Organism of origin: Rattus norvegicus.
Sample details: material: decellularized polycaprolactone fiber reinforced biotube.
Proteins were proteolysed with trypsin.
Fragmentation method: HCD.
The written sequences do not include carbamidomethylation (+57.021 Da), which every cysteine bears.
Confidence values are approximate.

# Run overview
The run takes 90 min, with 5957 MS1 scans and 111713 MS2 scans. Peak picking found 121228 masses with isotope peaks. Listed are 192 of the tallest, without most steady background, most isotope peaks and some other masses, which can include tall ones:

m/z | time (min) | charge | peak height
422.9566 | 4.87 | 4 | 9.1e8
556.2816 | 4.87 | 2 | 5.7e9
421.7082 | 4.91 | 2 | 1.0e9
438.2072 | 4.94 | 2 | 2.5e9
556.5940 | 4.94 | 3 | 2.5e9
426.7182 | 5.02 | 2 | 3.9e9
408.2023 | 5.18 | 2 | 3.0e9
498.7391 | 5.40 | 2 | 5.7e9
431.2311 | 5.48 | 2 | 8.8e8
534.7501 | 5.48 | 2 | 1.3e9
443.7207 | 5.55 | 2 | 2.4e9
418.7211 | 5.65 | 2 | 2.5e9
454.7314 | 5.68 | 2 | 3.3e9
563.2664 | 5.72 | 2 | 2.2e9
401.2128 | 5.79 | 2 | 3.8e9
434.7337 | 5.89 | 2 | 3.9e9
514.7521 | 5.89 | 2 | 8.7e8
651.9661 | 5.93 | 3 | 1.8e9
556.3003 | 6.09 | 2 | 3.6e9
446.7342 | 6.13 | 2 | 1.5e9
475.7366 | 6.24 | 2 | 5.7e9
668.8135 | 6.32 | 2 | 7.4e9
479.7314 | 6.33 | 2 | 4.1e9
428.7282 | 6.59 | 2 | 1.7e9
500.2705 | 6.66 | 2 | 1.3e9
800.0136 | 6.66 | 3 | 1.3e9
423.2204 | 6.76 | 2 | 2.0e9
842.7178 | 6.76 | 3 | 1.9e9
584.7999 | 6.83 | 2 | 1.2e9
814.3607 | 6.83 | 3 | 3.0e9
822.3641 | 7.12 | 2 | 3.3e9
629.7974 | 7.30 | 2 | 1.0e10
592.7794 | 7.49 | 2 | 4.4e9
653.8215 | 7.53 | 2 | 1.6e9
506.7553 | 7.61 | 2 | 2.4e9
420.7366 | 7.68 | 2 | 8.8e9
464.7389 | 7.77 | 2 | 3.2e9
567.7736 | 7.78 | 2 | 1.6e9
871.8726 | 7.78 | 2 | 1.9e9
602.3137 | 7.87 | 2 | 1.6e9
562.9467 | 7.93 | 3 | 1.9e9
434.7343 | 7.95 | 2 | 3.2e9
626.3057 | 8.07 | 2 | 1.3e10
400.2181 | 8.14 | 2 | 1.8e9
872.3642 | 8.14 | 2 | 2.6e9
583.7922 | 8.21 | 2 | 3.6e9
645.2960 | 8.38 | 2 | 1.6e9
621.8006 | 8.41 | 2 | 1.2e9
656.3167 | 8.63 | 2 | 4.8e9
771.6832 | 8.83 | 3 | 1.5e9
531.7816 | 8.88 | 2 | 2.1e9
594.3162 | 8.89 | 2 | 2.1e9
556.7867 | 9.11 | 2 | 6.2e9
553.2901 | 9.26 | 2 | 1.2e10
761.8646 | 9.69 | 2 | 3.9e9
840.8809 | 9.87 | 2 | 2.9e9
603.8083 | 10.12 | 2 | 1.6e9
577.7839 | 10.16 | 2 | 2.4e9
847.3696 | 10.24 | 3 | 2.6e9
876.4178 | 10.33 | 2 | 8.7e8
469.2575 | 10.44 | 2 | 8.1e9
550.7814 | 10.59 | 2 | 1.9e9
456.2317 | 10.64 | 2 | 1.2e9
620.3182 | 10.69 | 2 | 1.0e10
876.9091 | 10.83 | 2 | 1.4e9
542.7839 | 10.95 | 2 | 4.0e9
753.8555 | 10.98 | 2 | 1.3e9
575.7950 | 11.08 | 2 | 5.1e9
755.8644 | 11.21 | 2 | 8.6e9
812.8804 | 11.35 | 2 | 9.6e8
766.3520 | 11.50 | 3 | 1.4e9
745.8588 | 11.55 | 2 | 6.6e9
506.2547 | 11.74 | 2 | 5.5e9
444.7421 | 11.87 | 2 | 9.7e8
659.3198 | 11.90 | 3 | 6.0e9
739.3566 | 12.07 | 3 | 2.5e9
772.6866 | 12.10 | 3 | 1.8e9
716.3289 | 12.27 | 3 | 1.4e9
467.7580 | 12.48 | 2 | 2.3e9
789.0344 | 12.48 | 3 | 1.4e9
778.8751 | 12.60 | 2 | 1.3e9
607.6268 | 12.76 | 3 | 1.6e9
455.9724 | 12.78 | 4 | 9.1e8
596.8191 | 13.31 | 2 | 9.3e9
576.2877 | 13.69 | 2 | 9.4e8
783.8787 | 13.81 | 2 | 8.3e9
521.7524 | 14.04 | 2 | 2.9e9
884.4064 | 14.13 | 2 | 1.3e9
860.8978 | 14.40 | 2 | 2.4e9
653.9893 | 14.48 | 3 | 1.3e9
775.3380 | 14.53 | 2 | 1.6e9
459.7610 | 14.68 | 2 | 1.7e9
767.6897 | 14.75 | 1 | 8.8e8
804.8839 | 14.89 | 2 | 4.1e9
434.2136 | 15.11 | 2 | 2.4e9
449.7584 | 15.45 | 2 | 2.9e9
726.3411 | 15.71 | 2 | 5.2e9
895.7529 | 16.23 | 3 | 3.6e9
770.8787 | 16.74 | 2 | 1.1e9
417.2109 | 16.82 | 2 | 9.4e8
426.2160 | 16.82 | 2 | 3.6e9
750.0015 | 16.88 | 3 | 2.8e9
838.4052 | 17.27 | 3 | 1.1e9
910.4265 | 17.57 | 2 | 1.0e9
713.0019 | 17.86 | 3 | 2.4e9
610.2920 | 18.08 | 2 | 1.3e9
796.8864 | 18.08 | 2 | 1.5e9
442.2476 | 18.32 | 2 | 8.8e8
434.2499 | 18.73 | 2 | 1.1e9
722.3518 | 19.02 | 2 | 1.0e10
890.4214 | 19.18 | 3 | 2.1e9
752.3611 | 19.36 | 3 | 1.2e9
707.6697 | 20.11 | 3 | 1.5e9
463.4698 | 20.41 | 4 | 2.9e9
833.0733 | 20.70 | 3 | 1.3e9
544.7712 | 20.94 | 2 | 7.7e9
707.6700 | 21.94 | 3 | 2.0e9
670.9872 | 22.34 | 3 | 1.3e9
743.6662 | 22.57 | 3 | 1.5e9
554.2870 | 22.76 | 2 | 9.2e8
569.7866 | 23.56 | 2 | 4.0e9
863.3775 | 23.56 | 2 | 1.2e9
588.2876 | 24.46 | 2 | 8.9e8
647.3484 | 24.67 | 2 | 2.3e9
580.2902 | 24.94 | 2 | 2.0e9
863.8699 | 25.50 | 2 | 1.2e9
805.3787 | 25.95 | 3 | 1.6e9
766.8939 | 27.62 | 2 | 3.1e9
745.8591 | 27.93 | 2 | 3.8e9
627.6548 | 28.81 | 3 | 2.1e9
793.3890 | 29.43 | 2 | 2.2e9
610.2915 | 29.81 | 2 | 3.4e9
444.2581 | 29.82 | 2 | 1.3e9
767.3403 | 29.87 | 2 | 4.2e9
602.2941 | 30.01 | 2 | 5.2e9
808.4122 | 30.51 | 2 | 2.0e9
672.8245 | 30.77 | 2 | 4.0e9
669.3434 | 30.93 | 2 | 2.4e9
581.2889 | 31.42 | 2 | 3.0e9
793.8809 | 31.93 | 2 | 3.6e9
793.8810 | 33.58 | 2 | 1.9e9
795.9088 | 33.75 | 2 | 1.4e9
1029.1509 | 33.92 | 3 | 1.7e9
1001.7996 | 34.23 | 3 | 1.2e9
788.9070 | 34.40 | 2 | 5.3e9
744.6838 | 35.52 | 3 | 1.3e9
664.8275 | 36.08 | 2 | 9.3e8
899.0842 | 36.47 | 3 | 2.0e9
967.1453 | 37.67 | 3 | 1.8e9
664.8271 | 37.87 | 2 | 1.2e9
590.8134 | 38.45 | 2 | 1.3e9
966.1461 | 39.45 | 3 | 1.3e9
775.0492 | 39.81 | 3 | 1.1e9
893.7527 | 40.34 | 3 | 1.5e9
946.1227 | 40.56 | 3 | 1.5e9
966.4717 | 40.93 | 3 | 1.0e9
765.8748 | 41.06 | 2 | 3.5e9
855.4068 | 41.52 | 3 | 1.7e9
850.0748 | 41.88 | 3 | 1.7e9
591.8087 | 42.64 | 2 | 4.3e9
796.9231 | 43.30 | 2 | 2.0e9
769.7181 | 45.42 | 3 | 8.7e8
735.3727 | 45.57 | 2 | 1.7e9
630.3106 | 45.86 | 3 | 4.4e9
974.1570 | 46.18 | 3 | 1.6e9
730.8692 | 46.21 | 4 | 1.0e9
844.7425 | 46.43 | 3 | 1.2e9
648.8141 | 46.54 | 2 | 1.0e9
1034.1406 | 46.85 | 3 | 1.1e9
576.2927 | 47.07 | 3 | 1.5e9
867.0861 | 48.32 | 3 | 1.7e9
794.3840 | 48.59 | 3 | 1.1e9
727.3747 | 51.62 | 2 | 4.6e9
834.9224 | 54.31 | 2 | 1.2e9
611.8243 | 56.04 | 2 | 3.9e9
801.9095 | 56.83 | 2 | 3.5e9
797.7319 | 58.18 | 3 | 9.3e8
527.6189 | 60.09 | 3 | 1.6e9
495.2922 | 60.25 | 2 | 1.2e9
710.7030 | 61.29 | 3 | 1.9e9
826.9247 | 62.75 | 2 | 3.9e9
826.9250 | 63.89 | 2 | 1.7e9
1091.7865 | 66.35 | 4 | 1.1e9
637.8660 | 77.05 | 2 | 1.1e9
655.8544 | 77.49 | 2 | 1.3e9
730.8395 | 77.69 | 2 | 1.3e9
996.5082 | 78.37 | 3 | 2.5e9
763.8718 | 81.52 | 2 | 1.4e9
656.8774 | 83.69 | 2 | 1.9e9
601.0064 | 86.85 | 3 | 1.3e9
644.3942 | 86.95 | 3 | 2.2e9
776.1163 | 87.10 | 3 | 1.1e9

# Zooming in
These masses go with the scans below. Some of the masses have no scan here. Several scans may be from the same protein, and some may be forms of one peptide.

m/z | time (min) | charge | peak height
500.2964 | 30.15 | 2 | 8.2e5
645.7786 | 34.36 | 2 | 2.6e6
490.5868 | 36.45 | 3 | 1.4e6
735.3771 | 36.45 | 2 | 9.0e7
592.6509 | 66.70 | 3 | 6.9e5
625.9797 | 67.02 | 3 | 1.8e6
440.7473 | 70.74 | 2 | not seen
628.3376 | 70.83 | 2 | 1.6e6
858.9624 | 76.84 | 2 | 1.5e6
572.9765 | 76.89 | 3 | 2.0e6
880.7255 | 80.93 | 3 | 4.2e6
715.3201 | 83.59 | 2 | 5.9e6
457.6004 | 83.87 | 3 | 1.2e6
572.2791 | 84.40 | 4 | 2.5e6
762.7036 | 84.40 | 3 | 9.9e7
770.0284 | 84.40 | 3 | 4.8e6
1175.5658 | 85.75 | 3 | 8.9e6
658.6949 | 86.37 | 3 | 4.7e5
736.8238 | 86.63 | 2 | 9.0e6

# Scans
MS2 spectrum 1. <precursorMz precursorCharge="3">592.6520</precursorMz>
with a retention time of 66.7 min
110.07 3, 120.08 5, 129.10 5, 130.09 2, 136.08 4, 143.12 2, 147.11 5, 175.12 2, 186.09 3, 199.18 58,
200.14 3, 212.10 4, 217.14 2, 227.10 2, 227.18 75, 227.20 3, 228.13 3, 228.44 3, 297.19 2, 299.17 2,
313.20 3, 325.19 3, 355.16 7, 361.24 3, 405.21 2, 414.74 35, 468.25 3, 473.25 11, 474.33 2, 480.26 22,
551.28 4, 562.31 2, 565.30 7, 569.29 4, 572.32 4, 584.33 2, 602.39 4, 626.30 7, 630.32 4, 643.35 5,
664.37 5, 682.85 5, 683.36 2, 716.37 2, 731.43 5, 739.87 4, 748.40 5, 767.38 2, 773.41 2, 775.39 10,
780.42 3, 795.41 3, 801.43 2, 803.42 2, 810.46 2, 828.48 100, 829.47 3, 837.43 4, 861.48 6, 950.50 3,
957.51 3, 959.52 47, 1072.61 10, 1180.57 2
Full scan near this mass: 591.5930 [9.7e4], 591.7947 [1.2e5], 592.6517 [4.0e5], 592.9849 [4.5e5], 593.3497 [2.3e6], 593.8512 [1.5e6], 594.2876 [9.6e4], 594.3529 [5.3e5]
Annotation:
- 175.12: y1
- 473.25: y4
- 572.32: y5
- 643.35: y6
- 780.42: y7
- 837.43: y8
- 950.50: y9
- 1180.57: y11
- 626.30: y12 2+
- 682.85: y13 2+
- 739.87: y14 2+
- 775.39: y15 2+
- 227.18: b2
- 801.43: b16 2+
- 199.18: a2
- 299.17: int. LAN
- 110.07: Imm-H
Shortlist:
- LLANLADDLGHAVPNSR, probability 0.99
Source protein: Large ribosomal subunit protein mL50 (ENSRNOG00000068816, A0A8I6AF38)

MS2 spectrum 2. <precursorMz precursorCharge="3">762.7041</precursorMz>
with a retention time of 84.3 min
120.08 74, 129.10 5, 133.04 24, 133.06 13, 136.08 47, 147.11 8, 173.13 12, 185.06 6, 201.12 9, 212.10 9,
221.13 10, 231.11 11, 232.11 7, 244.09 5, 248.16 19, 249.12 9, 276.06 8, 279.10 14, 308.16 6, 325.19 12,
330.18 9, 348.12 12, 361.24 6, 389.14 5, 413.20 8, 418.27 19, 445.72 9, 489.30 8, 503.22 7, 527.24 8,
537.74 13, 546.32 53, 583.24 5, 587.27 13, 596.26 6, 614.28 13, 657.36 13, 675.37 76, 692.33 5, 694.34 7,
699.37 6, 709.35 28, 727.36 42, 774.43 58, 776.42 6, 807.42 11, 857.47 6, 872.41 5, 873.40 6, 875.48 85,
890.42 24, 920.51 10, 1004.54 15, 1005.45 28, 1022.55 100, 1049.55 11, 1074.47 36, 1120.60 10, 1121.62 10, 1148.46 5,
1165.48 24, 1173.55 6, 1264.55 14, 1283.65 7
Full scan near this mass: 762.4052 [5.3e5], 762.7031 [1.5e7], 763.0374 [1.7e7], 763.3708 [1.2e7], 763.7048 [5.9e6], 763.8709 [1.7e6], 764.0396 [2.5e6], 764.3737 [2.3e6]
Annotation:
- 147.11: y1
- 248.16: y2
- 361.24: y3
- 418.27: y4
- 489.30: y5
- 546.32: y6
- 675.37: y7
- 774.43: y8
- 875.48: y9
- 1022.55: y10
- 1121.62: y11
- 212.10: b2
- 325.19: b3
- 527.24: b5
- 614.28: b6
- 727.36: b7
- 890.42: b8
- 1005.45: b9
- 1165.48: b10
- 1264.55: b11
- 129.10: y1-H2O
- 201.12: y4-NH3 2+
- 657.36: y7-H2O
- 857.47: y9-H2O
- 1004.54: y10-H2O
- 308.16: b3-NH3
- 596.26: b6-H2O
- 709.35: b7-H2O
- 872.41: b8-H2O
- 873.40: b8-NH3
- 1148.46: b10-NH3
- 699.37: a7
- 221.13: int. FT-CO
- 231.11: int. FT-H2O
- 249.12: int. FT
- 276.06: int. DC
- 279.10: int. YD
- 413.20: int. PLSD
- 120.08: Imm-F
- 133.04: Imm-C(cam)
- 136.08: Imm-Y
Shortlist:
- NPLSDSLYDCVFTVEGAGLTK, probability 0.95
Source protein: Protein-glutamine gamma-glutamyltransferase 2 (Tgm2, Q9WVJ6)

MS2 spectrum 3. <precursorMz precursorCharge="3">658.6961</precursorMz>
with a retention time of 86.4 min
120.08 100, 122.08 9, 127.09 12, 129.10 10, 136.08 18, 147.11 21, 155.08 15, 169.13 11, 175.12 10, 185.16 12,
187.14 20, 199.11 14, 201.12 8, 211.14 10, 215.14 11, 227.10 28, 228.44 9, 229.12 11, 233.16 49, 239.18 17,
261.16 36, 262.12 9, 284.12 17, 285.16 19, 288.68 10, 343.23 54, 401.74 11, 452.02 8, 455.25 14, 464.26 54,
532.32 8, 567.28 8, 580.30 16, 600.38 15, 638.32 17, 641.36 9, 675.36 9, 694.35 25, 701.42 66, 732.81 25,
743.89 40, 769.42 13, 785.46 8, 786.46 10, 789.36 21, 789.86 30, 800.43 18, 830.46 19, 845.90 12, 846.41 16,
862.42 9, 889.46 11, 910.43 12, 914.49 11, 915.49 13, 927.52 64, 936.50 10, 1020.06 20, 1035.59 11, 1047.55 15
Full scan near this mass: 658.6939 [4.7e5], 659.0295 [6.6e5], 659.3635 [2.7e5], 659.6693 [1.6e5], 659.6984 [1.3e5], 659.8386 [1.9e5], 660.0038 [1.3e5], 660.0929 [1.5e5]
Annotation:
- 147.11: y1
- 343.23: y3
- 600.38: y6
- 701.42: y7
- 830.46: y8
- 927.52: y9
- 464.26: y9 2+
- 261.16: b2
- 786.46: b8
- 1047.55: b10
- 129.10: y1-H2O
- 455.25: y9-H2O 2+
- 641.36: b6-NH3
- 769.42: b8-NH3
- 915.49: b9-H2O
- 233.16: a2
- 199.11: int. PE-CO
- 227.10: int. PE
- 262.12: int. FN
- 285.16: int. LGN
- 120.08: Imm-F
Shortlist:
- FLLGNLAGFNPETASVPVK, probability 0.90
Source protein: Isoleucine--tRNA ligase, mitochondrial (Iars2, A0A0G2K261)

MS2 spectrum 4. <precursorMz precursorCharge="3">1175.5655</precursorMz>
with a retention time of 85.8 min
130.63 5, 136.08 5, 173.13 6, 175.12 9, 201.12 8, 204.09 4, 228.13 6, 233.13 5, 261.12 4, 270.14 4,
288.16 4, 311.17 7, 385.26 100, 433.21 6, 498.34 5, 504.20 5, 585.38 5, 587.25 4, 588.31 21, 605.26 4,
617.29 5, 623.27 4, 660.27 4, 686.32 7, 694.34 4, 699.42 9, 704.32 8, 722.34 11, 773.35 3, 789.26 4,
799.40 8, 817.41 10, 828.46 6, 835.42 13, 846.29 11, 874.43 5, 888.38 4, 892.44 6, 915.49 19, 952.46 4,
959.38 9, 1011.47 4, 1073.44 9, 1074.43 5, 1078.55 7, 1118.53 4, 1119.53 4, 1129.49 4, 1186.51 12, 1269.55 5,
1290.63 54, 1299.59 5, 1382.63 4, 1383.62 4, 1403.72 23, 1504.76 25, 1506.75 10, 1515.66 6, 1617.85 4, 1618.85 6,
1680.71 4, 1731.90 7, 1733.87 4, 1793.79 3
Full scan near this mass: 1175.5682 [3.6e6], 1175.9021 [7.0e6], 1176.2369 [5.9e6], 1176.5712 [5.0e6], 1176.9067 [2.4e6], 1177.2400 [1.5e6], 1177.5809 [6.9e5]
Annotation:
- 175.12: y1
- 385.26: y3
- 498.34: y4
- 585.38: y5
- 699.42: y6
- 828.46: y7
- 915.49: y8
- 1078.55: y9
- 588.31: y10 2+
- 1290.63: y11
- 1403.72: y12
- 1504.76: y13
- 1617.85: y14
- 1731.90: y15
- 201.12: b2
- 288.16: b3
- 623.27: b6
- 722.34: b7
- 835.42: b8
- 892.44: b9
- 1118.53: b11
- 1680.71: b16
- 1793.79: b17
- 270.14: b3-H2O
- 433.21: b4-H2O
- 605.26: b6-H2O
- 704.32: b7-H2O
- 817.41: b8-H2O
- 874.43: b9-H2O
- 173.13: a2
- 694.34: a7
- 228.13: int. IN
- 233.13: int. PY-CO
- 261.12: int. PY
- 136.08: Imm-Y
- 1119.53: b11 iso1
- 1618.85: y14 iso1
Shortlist:
- TVSYN[Deamidated]GVLGPECGTEDINLTLDPYSENSIPLR, probability 0.98
Source protein: Protein-glutamine gamma-glutamyltransferase 2 (Tgm2, Q9WVJ6)

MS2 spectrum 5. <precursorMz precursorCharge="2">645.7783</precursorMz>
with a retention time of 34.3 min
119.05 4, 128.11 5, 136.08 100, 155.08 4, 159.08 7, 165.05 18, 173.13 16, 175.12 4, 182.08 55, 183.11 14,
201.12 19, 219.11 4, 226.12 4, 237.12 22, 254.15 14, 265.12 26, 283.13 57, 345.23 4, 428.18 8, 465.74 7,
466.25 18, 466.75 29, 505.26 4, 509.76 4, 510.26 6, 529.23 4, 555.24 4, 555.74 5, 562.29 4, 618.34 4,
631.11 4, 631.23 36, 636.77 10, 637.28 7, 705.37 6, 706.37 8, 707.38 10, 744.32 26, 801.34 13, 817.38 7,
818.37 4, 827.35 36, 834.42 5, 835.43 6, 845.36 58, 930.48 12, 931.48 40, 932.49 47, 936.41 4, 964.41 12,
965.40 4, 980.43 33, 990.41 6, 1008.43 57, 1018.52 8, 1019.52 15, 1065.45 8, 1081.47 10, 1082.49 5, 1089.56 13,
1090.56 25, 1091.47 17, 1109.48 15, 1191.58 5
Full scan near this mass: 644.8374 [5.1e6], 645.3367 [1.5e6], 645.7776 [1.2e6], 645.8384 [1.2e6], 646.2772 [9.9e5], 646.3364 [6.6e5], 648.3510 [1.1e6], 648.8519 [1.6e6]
Annotation:
- 182.08: y1
- 283.13: y2
- 631.23: b5
- 744.32: b6
- 845.36: b7
- 1008.43: b8
- 1109.48: b9
- 555.24: b9 2+
- 265.12: y2-H2O
- 428.18: y3-H2O
- 529.23: y4-H2O
- 827.35: b7-H2O
- 990.41: b8-H2O
- 1091.47: b9-H2O
- 980.43: a8
- 636.77: p-H2O 2+
- 136.08: Imm-Y
- 555.74: b9 2+ iso1
Shortlist:
- DDREDITYTY, probability 0.99
Source protein: Protein-glutamine gamma-glutamyltransferase 2 (Tgm2, Q9WVJ6)

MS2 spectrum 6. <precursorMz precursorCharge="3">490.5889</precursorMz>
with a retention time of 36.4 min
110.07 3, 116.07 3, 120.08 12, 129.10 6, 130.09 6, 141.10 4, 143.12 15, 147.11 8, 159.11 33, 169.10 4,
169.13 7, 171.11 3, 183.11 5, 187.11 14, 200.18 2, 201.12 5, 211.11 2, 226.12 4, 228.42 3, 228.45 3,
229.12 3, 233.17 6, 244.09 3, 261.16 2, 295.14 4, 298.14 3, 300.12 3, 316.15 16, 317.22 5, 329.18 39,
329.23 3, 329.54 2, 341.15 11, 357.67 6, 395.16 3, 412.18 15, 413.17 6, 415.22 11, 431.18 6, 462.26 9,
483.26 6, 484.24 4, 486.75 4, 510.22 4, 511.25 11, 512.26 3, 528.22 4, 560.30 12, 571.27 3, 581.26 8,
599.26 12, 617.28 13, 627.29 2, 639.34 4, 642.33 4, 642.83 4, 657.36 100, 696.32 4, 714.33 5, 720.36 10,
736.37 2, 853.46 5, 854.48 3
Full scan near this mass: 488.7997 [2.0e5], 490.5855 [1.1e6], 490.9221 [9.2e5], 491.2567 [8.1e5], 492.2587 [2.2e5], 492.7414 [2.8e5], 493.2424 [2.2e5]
Annotation:
- 147.11: y1
- 317.22: y3
- 159.11: y3 2+
- 560.30: y6
- 657.36: y7
- 329.18: y7 2+
- 642.33: y13 2+
- 187.11: b2
- 316.15: b3
- 415.22: b4
- 617.28: b6
- 714.33: b7
- 129.10: y1-H2O
- 130.09: y1-NH3
- 639.34: y7-H2O
- 169.10: b2-H2O
- 298.14: b3-H2O
- 484.24: b5-H2O
- 599.26: b6-H2O
- 696.32: b7-H2O
- 143.12: int. AV-CO
- 171.11: int. AV
- 201.12: int. VE-CO
- 211.11: int. VE-H2O
- 226.12: int. PAG
- 229.12: int. VE
- 244.09: int. AGD
- 300.12: int. SDP
- 341.15: int. PAGD
- 412.18: int. PAGDA
- 431.18: int. EVSD
- 511.25: int. PAGDAV
- 642.83: y13 2+ iso1
Shortlist:
- SVEVSDPVPAGDAVK, probability 0.99
Source protein: Protein-glutamine gamma-glutamyltransferase 2 (Tgm2, Q9WVJ6)

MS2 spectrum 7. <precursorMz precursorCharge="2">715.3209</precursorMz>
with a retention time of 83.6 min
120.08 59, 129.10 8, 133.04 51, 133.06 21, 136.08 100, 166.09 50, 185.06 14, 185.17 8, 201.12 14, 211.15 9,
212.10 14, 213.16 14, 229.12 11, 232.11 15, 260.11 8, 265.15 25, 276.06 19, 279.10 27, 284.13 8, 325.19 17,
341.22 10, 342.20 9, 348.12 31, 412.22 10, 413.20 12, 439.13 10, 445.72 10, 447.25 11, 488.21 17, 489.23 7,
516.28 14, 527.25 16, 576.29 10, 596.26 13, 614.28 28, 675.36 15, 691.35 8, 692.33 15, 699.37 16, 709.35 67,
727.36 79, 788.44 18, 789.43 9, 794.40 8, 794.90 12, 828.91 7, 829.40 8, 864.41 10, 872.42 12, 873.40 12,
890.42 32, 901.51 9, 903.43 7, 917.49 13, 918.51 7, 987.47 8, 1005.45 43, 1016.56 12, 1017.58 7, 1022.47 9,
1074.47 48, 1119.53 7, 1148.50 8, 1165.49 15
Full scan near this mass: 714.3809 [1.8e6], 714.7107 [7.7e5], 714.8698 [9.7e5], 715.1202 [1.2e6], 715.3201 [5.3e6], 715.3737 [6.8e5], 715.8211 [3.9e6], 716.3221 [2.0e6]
Relative to scan 2, the neutral mass is about 856.46 Da lighter. Shared peaks include that scan's b2, b3, b5, b6, b7, b8, b9 and b10. Moved by the same mass: that scan's y10 to 166.09 (y1 here), y11 to 265.15 (y2 here).
Annotation:
- 166.09: y1
- 265.15: y2
- 212.10: b2
- 325.19: b3
- 412.22: b4
- 527.25: b5
- 614.28: b6
- 727.36: b7
- 890.42: b8
- 1005.45: b9
- 1165.49: b10
- 709.35: b7-H2O
- 872.42: b8-H2O
- 873.40: b8-NH3
- 699.37: a7
- 201.12: int. LS
- 211.15: int. PL
- 232.11: int. CV-CO
- 260.11: int. CV
- 276.06: int. DC
- 279.10: int. YD
- 413.20: int. PLSD
- 439.13: int. YDC
- 120.08: Imm-F
- 133.04: Imm-C(cam)
- 136.08: Imm-Y
Shortlist:
- NPLSDSLYDCVF, probability 0.98
Source protein: Protein-glutamine gamma-glutamyltransferase 2 (Tgm2, Q9WVJ6)

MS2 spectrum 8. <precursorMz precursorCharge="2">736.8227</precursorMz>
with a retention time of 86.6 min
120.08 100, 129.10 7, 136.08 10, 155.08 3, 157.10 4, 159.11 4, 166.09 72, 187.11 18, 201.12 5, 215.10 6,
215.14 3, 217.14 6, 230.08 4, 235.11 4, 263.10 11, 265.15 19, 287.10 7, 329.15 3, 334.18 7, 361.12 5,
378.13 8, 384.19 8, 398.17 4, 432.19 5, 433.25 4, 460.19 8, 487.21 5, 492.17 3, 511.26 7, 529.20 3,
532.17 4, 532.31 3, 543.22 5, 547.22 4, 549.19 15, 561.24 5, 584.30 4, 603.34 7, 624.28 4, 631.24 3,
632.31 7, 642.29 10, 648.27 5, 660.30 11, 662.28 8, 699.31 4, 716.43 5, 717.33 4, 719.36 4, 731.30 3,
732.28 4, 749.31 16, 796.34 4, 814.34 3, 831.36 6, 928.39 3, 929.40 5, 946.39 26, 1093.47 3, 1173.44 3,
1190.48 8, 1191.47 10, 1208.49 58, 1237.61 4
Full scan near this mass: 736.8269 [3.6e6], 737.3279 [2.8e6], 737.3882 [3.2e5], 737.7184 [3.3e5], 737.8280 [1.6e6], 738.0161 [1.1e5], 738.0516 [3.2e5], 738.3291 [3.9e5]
Annotation:
- 166.09: y1
- 265.15: y2
- 157.10: b2
- 329.15: b4
- 460.19: b5
- 547.22: b6
- 660.30: b7
- 717.33: b8
- 831.36: b9
- 946.39: b10
- 1093.47: b11
- 1208.49: b12
- 529.20: b6-H2O
- 699.31: b8-H2O
- 814.34: b9-NH3
- 928.39: b10-H2O
- 1190.48: b12-H2O
- 1191.47: b12-NH3
- 129.10: a2
- 432.19: a5
- 632.31: a7
- 187.11: int. DV-CO
- 201.12: int. SL
- 215.10: int. DV
- 230.08: int. ND
- 235.11: int. DF-CO
- 263.10: int. DF
- 287.10: int. GND
- 361.12: int. GDGM
- 378.13: int. DFD
- 492.17: int. NDFD
- 120.08: Imm-F
Shortlist:
- VGDGMSLGNDFDVF, probability 0.99
Source protein: Protein-glutamine gamma-glutamyltransferase 2 (Tgm2, Q9WVJ6)

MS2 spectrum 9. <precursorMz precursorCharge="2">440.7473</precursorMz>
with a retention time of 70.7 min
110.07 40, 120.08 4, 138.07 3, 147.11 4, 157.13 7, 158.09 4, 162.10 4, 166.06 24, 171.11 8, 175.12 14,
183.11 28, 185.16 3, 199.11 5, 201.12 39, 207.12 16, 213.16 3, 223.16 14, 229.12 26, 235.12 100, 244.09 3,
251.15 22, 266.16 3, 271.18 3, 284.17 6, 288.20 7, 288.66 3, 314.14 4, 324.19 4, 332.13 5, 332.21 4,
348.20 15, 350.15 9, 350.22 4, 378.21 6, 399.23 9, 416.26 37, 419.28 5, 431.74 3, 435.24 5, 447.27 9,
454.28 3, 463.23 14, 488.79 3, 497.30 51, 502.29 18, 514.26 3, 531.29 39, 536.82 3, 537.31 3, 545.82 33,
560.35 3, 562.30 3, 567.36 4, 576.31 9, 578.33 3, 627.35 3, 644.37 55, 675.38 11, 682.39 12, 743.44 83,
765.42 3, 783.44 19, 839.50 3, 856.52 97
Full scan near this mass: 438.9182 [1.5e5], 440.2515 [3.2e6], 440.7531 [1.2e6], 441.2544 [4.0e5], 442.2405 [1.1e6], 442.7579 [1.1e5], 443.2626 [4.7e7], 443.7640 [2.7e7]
Annotation:
- 147.11: y1
- 284.17: y2
- 454.28: y4
- 567.36: y5
- 682.39: y6
- 783.44: y7
- 199.11: b2
- 314.14: b3
- 266.16: y2-H2O
- 765.42: y7-H2O
- 171.11: a2
- 431.74: p-H2O 2+
- 110.07: Imm-H
Shortlist:
- PTDIGLHK, probability 0.85
- something else, probability 0.15
Source protein: Protein-glutamine gamma-glutamyltransferase 2 (Tgm2, Q9WVJ6)

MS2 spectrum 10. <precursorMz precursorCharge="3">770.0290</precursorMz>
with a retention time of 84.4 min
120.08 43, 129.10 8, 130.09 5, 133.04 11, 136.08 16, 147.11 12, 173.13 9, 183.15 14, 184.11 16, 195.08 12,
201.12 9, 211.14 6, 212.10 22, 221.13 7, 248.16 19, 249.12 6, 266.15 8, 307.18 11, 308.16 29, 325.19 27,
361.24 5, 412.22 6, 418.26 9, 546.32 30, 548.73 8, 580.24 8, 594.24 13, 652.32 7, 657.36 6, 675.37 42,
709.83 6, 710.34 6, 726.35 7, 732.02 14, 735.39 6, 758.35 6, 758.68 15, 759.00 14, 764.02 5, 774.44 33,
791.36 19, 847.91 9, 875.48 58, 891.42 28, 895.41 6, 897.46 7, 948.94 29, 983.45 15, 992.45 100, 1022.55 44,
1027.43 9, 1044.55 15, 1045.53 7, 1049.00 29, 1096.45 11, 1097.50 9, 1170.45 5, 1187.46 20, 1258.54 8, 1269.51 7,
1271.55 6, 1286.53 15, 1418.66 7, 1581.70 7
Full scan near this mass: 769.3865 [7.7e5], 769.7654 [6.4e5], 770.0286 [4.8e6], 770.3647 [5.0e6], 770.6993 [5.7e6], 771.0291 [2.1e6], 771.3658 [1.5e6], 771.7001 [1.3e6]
Against scan 2, the neutral mass is about 21.97 Da heavier. Shared peaks include scan 2's y2, y3, y4, y6, y7, y8, y9 and y10. Shifted by that mass: that scan's b9 to 1027.43, b10 to 1187.46, b11 to 1286.53.
Annotation:
- 147.11: y1
- 248.16: y2
- 361.24: y3
- 418.26: y4
- 546.32: y6
- 675.37: y7
- 774.44: y8
- 875.48: y9
- 1022.55: y10
- 1418.66: y13
- 709.83: y13 2+
- 791.36: y14 2+
- 847.91: y15 2+
- 891.42: y16 2+
- 948.94: y17 2+
- 992.45: y18 2+
- 1049.00: y19 2+
- 732.02: y20 3+
- 212.10: b2
- 325.19: b3
- 412.22: b4
- 1027.43: b9
- 1187.46: b10
- 1286.53: b11
- 129.10: y1-H2O
- 130.09: y1-NH3
- 201.12: y4-NH3 2+
- 657.36: y7-H2O
- 983.45: y18-H2O 2+
- 195.08: b2-NH3
- 307.18: b3-H2O
- 308.16: b3-NH3
- 710.34: b7-NH3
- 1170.45: b10-NH3
- 1269.51: b11-NH3
- 184.11: a2
- 1258.54: a11
- 764.02: p-H2O 3+
- 183.15: int. PL-CO
- 211.14: int. PL
- 221.13: int. FT-CO
- 249.12: int. FT
- 120.08: Imm-F
- 133.04: Imm-C(cam)
- 136.08: Imm-Y
Shortlist:
- NPLSDSLYDCVFTVEGAGLTK, carrying a sodium ion in place of a proton (+21.982 Da) at an undetermined site, probability 0.90
Source protein: Protein-glutamine gamma-glutamyltransferase 2 (Tgm2, Q9WVJ6)

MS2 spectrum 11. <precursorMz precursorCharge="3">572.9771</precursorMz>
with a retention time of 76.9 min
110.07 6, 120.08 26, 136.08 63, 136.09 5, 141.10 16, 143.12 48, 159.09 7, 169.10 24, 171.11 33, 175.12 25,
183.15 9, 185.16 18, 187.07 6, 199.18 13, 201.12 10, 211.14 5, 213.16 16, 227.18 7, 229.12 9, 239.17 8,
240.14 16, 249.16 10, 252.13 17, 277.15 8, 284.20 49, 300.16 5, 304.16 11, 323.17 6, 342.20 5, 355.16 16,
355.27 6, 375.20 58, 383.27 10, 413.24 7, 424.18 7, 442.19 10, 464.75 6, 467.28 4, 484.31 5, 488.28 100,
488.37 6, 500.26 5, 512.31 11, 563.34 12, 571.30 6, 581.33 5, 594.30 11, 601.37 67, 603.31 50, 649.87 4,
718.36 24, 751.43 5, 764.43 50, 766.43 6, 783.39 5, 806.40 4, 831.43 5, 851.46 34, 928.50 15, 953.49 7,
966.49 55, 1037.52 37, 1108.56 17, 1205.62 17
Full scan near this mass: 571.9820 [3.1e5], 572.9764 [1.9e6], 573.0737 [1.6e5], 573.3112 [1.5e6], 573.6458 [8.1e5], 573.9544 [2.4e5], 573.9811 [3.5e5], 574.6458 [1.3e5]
Annotation:
- 175.12: y1
- 304.16: y2
- 375.20: y3
- 488.28: y4
- 601.37: y5
- 764.43: y6
- 851.46: y7
- 966.49: y8
- 1037.52: y9
- 1108.56: y10
- 1205.62: y11
- 603.31: y11 2+
- 171.11: b2
- 284.20: b3
- 383.27: b4
- 512.31: b5
- 751.43: b8
- 953.49: b10
- 594.30: y11-H2O 2+
- 143.12: a2
- 355.27: a4
- 484.31: a5
- 141.10: int. PA-CO
- 169.10: int. PA
- 185.16: int. LV-CO
- 187.07: int. AN[Deamidated]
- 199.18: int. LL-CO
- 201.12: int. VE-CO
- 213.16: int. LV
- 227.18: int. LL
- 229.12: int. VE
- 240.14: int. PAA
- 249.16: int. YL-CO
- 277.15: int. YL
- 342.20: int. LVE
- 355.16: int. PAAN[Deamidated]
- 442.19: int. PAAN[Deamidated]S
- 136.08: Imm-Y
Shortlist:
- GLLVEPAAN[Deamidated]SYLLAER, probability 0.99
Source protein: Protein-glutamine gamma-glutamyltransferase 2 (Tgm2, Q9WVJ6)

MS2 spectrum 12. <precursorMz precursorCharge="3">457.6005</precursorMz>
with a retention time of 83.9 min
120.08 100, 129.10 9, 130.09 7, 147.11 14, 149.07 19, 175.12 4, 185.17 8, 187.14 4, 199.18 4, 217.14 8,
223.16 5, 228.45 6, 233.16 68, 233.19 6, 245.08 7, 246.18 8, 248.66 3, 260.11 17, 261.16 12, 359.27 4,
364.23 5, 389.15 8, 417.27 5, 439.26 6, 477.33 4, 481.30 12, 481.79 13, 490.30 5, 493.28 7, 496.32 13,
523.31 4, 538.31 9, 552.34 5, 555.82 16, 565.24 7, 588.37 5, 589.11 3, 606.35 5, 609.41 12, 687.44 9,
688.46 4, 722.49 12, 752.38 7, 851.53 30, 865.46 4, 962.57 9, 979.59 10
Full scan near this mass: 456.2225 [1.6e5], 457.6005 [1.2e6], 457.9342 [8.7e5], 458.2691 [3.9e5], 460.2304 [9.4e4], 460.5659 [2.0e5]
Annotation:
- 147.11: y1
- 246.18: y2
- 359.27: y3
- 496.32: y4
- 248.66: y4 2+
- 609.41: y5
- 722.49: y6
- 851.53: y7
- 979.59: y8
- 490.30: y8 2+
- 555.82: y9 2+
- 261.16: b2
- 129.10: y1-H2O
- 130.09: y1-NH3
- 417.27: y7-H2O 2+
- 962.57: y8-NH3
- 481.30: y8-H2O 2+
- 481.79: y8-NH3 2+
- 233.16: a2
- 260.11: int. MQ
- 364.23: int. LLH
- 389.15: int. MQE
- 493.28: int. ELLH
- 120.08: Imm-F
Shortlist:
- FIMQELLHIVK, probability 0.99
Source protein: Importin 8 (Ipo8, A0A0G2K6J6)

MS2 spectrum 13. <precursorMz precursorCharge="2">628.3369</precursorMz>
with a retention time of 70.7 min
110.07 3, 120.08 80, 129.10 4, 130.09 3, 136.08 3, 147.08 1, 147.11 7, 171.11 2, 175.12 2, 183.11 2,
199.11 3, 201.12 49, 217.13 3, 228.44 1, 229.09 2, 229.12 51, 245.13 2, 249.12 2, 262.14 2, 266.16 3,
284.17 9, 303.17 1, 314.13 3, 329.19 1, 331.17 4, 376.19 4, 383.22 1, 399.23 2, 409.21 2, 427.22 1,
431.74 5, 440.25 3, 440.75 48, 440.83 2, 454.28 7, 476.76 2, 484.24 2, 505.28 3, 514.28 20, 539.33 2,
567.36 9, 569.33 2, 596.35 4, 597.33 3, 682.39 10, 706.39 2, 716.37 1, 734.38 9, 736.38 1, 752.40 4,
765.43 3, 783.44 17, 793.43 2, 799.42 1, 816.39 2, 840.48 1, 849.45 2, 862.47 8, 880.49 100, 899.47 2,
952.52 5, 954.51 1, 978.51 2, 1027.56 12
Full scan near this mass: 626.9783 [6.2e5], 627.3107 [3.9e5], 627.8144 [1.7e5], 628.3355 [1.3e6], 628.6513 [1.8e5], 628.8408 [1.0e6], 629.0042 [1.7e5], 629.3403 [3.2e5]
Compared with scan 9, this peptide measures about 375.18 Da heavier. Shared peaks include scan 9's y1, y2, y4, y5, y6 and y7.
Annotation:
- 147.11: y1
- 284.17: y2
- 454.28: y4
- 567.36: y5
- 682.39: y6
- 783.44: y7
- 880.49: y8
- 440.75: y8 2+
- 1027.56: y9
- 514.28: y9 2+
- 229.12: b2
- 376.19: b3
- 129.10: y1-H2O
- 130.09: y1-NH3
- 266.16: y2-H2O
- 765.43: y7-H2O
- 383.22: y7-H2O 2+
- 862.47: y8-H2O
- 431.74: y8-H2O 2+
- 505.28: y9-H2O 2+
- 201.12: a2
- 171.11: int. IG
- 199.11: int. PT
- 217.13: int. FP-CO
- 245.13: int. FP
- 314.13: int. PTD
- 399.23: int. DIGL
- 427.22: int. PTDI
- 484.24: int. PTDIG
- 110.07: Imm-H
- 120.08: Imm-F
Shortlist:
- DLFPTDIGLHK, probability 0.99
Source protein: Protein-glutamine gamma-glutamyltransferase 2 (Tgm2, Q9WVJ6)

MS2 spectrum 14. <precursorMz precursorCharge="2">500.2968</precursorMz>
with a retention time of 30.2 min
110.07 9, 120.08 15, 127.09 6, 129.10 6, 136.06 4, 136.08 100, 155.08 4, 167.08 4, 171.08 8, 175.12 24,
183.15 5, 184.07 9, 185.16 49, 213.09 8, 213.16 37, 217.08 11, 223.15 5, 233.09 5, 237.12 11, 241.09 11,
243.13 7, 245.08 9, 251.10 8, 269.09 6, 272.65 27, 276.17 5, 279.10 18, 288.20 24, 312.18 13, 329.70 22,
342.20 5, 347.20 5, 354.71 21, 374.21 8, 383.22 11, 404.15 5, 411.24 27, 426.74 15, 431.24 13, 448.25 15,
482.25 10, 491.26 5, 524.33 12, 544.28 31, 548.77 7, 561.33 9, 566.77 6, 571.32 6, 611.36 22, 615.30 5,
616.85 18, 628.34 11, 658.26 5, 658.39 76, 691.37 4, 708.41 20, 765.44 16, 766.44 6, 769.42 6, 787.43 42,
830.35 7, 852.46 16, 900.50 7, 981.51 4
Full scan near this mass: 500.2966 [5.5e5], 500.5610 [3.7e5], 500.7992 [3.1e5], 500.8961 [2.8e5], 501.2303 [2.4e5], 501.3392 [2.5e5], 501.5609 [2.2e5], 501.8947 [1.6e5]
Annotation:
- 175.12: y1
- 276.17: y2
- 347.20: y3
- 448.25: y4
- 561.33: y5
- 658.39: y6
- 329.70: y6 2+
- 787.43: y7
- 900.50: y8
- 213.16: b2
- 342.20: b3
- 769.42: y7-H2O
- 185.16: a2
Shortlist:
- VLEPLTATR, probability 0.99
Source protein: Peter pan homolog (Ppan, Q5FVQ2)

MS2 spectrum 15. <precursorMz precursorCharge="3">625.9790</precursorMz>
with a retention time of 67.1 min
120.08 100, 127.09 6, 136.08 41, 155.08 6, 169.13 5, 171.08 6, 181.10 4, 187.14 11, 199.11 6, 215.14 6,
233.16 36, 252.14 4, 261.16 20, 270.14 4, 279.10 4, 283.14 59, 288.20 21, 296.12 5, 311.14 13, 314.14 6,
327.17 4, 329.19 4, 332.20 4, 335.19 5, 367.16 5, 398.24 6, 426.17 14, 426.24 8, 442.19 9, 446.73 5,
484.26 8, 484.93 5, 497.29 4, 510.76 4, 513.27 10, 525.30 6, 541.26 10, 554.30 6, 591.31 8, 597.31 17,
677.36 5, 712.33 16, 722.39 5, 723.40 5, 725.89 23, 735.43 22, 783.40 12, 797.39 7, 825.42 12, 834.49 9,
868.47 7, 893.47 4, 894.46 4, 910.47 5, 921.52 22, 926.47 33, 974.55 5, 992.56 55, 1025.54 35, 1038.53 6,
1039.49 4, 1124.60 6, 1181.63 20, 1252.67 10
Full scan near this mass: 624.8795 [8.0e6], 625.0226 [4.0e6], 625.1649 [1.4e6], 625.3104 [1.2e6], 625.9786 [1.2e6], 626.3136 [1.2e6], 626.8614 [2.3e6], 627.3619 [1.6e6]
Annotation:
- 288.20: y2
- 597.31: y5
- 712.33: y6
- 825.42: y7
- 926.47: y8
- 1025.54: y9
- 513.27: y9 2+
- 1124.60: y10
- 1181.63: y11
- 591.31: y11 2+
- 1252.67: y12
- 677.36: y13 2+
- 725.89: y14 2+
- 484.26: y14 3+
- 783.40: y15 2+
- 311.14: b2
- 426.17: b3
- 283.14: a2
- 181.10: int. PT-H2O
- 187.14: int. TL-CO
- 199.11: int. PT
- 215.14: int. TL
- 252.14: int. PTA-H2O
- 270.14: int. PTA
- 279.10: int. YD
- 296.12: int. DPT-H2O
- 314.14: int. DPT
- 327.17: int. PTAG
- 426.24: int. PTAGV
- 525.30: int. PTAGVV
- 120.08: Imm-F
- 136.08: Imm-Y
Shortlist:
- FYDPTAGVVTLDGHDLR, probability 0.99
Source protein: Mitochondrial potassium channel ATP-binding subunit (Abcb8, Q5RKI8)
Probably mixed in: FLASVSTVLTSK (2+), giving b2 261.16, b3 332.20, y3 335.19, y7 735.43, y8 834.49, y9 921.52, y10 992.56

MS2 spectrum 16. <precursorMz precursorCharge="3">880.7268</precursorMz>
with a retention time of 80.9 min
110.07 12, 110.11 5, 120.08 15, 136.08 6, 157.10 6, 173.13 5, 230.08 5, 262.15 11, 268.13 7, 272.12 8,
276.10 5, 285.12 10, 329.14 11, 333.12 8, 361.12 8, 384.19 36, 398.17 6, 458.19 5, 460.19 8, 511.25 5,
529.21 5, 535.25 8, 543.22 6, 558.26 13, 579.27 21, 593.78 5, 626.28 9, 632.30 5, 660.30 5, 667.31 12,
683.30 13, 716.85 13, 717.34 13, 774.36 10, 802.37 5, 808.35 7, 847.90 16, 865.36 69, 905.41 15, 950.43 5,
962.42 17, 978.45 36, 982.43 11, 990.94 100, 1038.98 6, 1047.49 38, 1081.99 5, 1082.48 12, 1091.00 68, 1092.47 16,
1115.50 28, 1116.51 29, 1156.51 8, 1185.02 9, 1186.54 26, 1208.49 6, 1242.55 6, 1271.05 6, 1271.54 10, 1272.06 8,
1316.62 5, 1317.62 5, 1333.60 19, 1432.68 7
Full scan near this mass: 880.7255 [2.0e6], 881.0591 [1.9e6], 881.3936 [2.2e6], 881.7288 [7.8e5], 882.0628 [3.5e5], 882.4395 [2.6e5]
Compared with scan 8, this peptide measures about 1167.53 Da heavier. Recurring here: that scan's b2, b4, b5, b7 and b12. Shifted by that mass: scan 8's y1 to 1333.60 (y12 here), y2 to 1432.68 (y13 here).
Annotation:
- 262.15: y2
- 579.27: y5
- 808.35: y7
- 865.36: y8
- 978.45: y9
- 1115.50: y10
- 558.26: y10 2+
- 1186.54: y11
- 593.78: y11 2+
- 1333.60: y12
- 667.31: y12 2+
- 1432.68: y13
- 716.85: y13 2+
- 774.36: y14 2+
- 847.90: y15 2+
- 905.41: y16 2+
- 962.42: y17 2+
- 990.94: y18 2+
- 1047.49: y19 2+
- 1091.00: y20 2+
- 1156.51: y21 2+
- 1185.02: y22 2+
- 1242.55: y23 2+
- 1271.05: y24 2+
- 157.10: b2
- 272.12: b3
- 329.14: b4
- 460.19: b5
- 660.30: b7
- 1208.49: b12
- 1081.99: b21 2+
- 982.43: y18-NH3 2+
- 1038.98: y19-NH3 2+
- 1082.48: y20-NH3 2+
- 529.21: b6-H2O
- 632.30: a7
- 230.08: int. ND
- 276.10: int. GMS
- 361.12: int. GDGM
- 110.07: Imm-H
- 120.08: Imm-F
- 1116.51: y10 iso1
Shortlist:
- VGDGMSLGNDFDVFAHIGNDTSESR, probability 0.99
Source protein: Protein-glutamine gamma-glutamyltransferase 2 (Tgm2, Q9WVJ6)

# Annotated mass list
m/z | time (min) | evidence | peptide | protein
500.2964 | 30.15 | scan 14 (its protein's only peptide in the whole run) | VLEPLTATR | Ppan (rests on one peptide)
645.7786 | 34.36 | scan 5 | DDREDITYTY | Tgm2
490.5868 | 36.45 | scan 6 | SVEVSDPVPAGDAVK | Tgm2
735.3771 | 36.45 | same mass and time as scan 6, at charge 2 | SVEVSDPVPAGDAVK | Tgm2
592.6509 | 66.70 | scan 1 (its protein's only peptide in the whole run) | LLANLADDLGHAVPNSR | Large ribosomal subunit protein mL50 (A0A8I6AF38) (rests on one peptide)
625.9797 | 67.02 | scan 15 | FYDPTAGVVTLDGHDLR | Abcb8
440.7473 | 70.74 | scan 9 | PTDIGLHK | Tgm2
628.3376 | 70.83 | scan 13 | DLFPTDIGLHK | Tgm2
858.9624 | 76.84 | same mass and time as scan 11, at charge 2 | GLLVEPAAN[Deamidated]SYLLAER | Tgm2
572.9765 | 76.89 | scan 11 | GLLVEPAAN[Deamidated]SYLLAER | Tgm2
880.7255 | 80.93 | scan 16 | VGDGMSLGNDFDVFAHIGNDTSESR | Tgm2
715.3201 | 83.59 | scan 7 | NPLSDSLYDCVF | Tgm2
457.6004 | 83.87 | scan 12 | FIMQELLHIVK | Ipo8
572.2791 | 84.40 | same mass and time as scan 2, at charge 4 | NPLSDSLYDCVFTVEGAGLTK | Tgm2
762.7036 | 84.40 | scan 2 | NPLSDSLYDCVFTVEGAGLTK | Tgm2
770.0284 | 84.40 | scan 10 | NPLSDSLYDCVFTVEGAGLTK with a sodium ion in place of a proton (+21.982 Da) (unlocalised) | Tgm2
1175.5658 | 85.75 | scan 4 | TVSYN[Deamidated]GVLGPECGTEDINLTLDPYSENSIPLR | Tgm2
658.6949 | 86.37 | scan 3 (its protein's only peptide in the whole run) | FLLGNLAGFNPETASVPVK | Iars2 (rests on one peptide)
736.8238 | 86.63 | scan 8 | VGDGMSLGNDFDVF | Tgm2

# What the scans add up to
- Scans 2, 4, 5, 6, 7, 8, 9, 10, 11, 13 and 16: 10 peptides of Protein-glutamine gamma-glutamyltransferase 2 (Tgm2, Q9WVJ6). These scans cover residues 434-443, 479-503, 513-544, 564-579, 610-630, 634-648 and 652-662 of its 686 residues.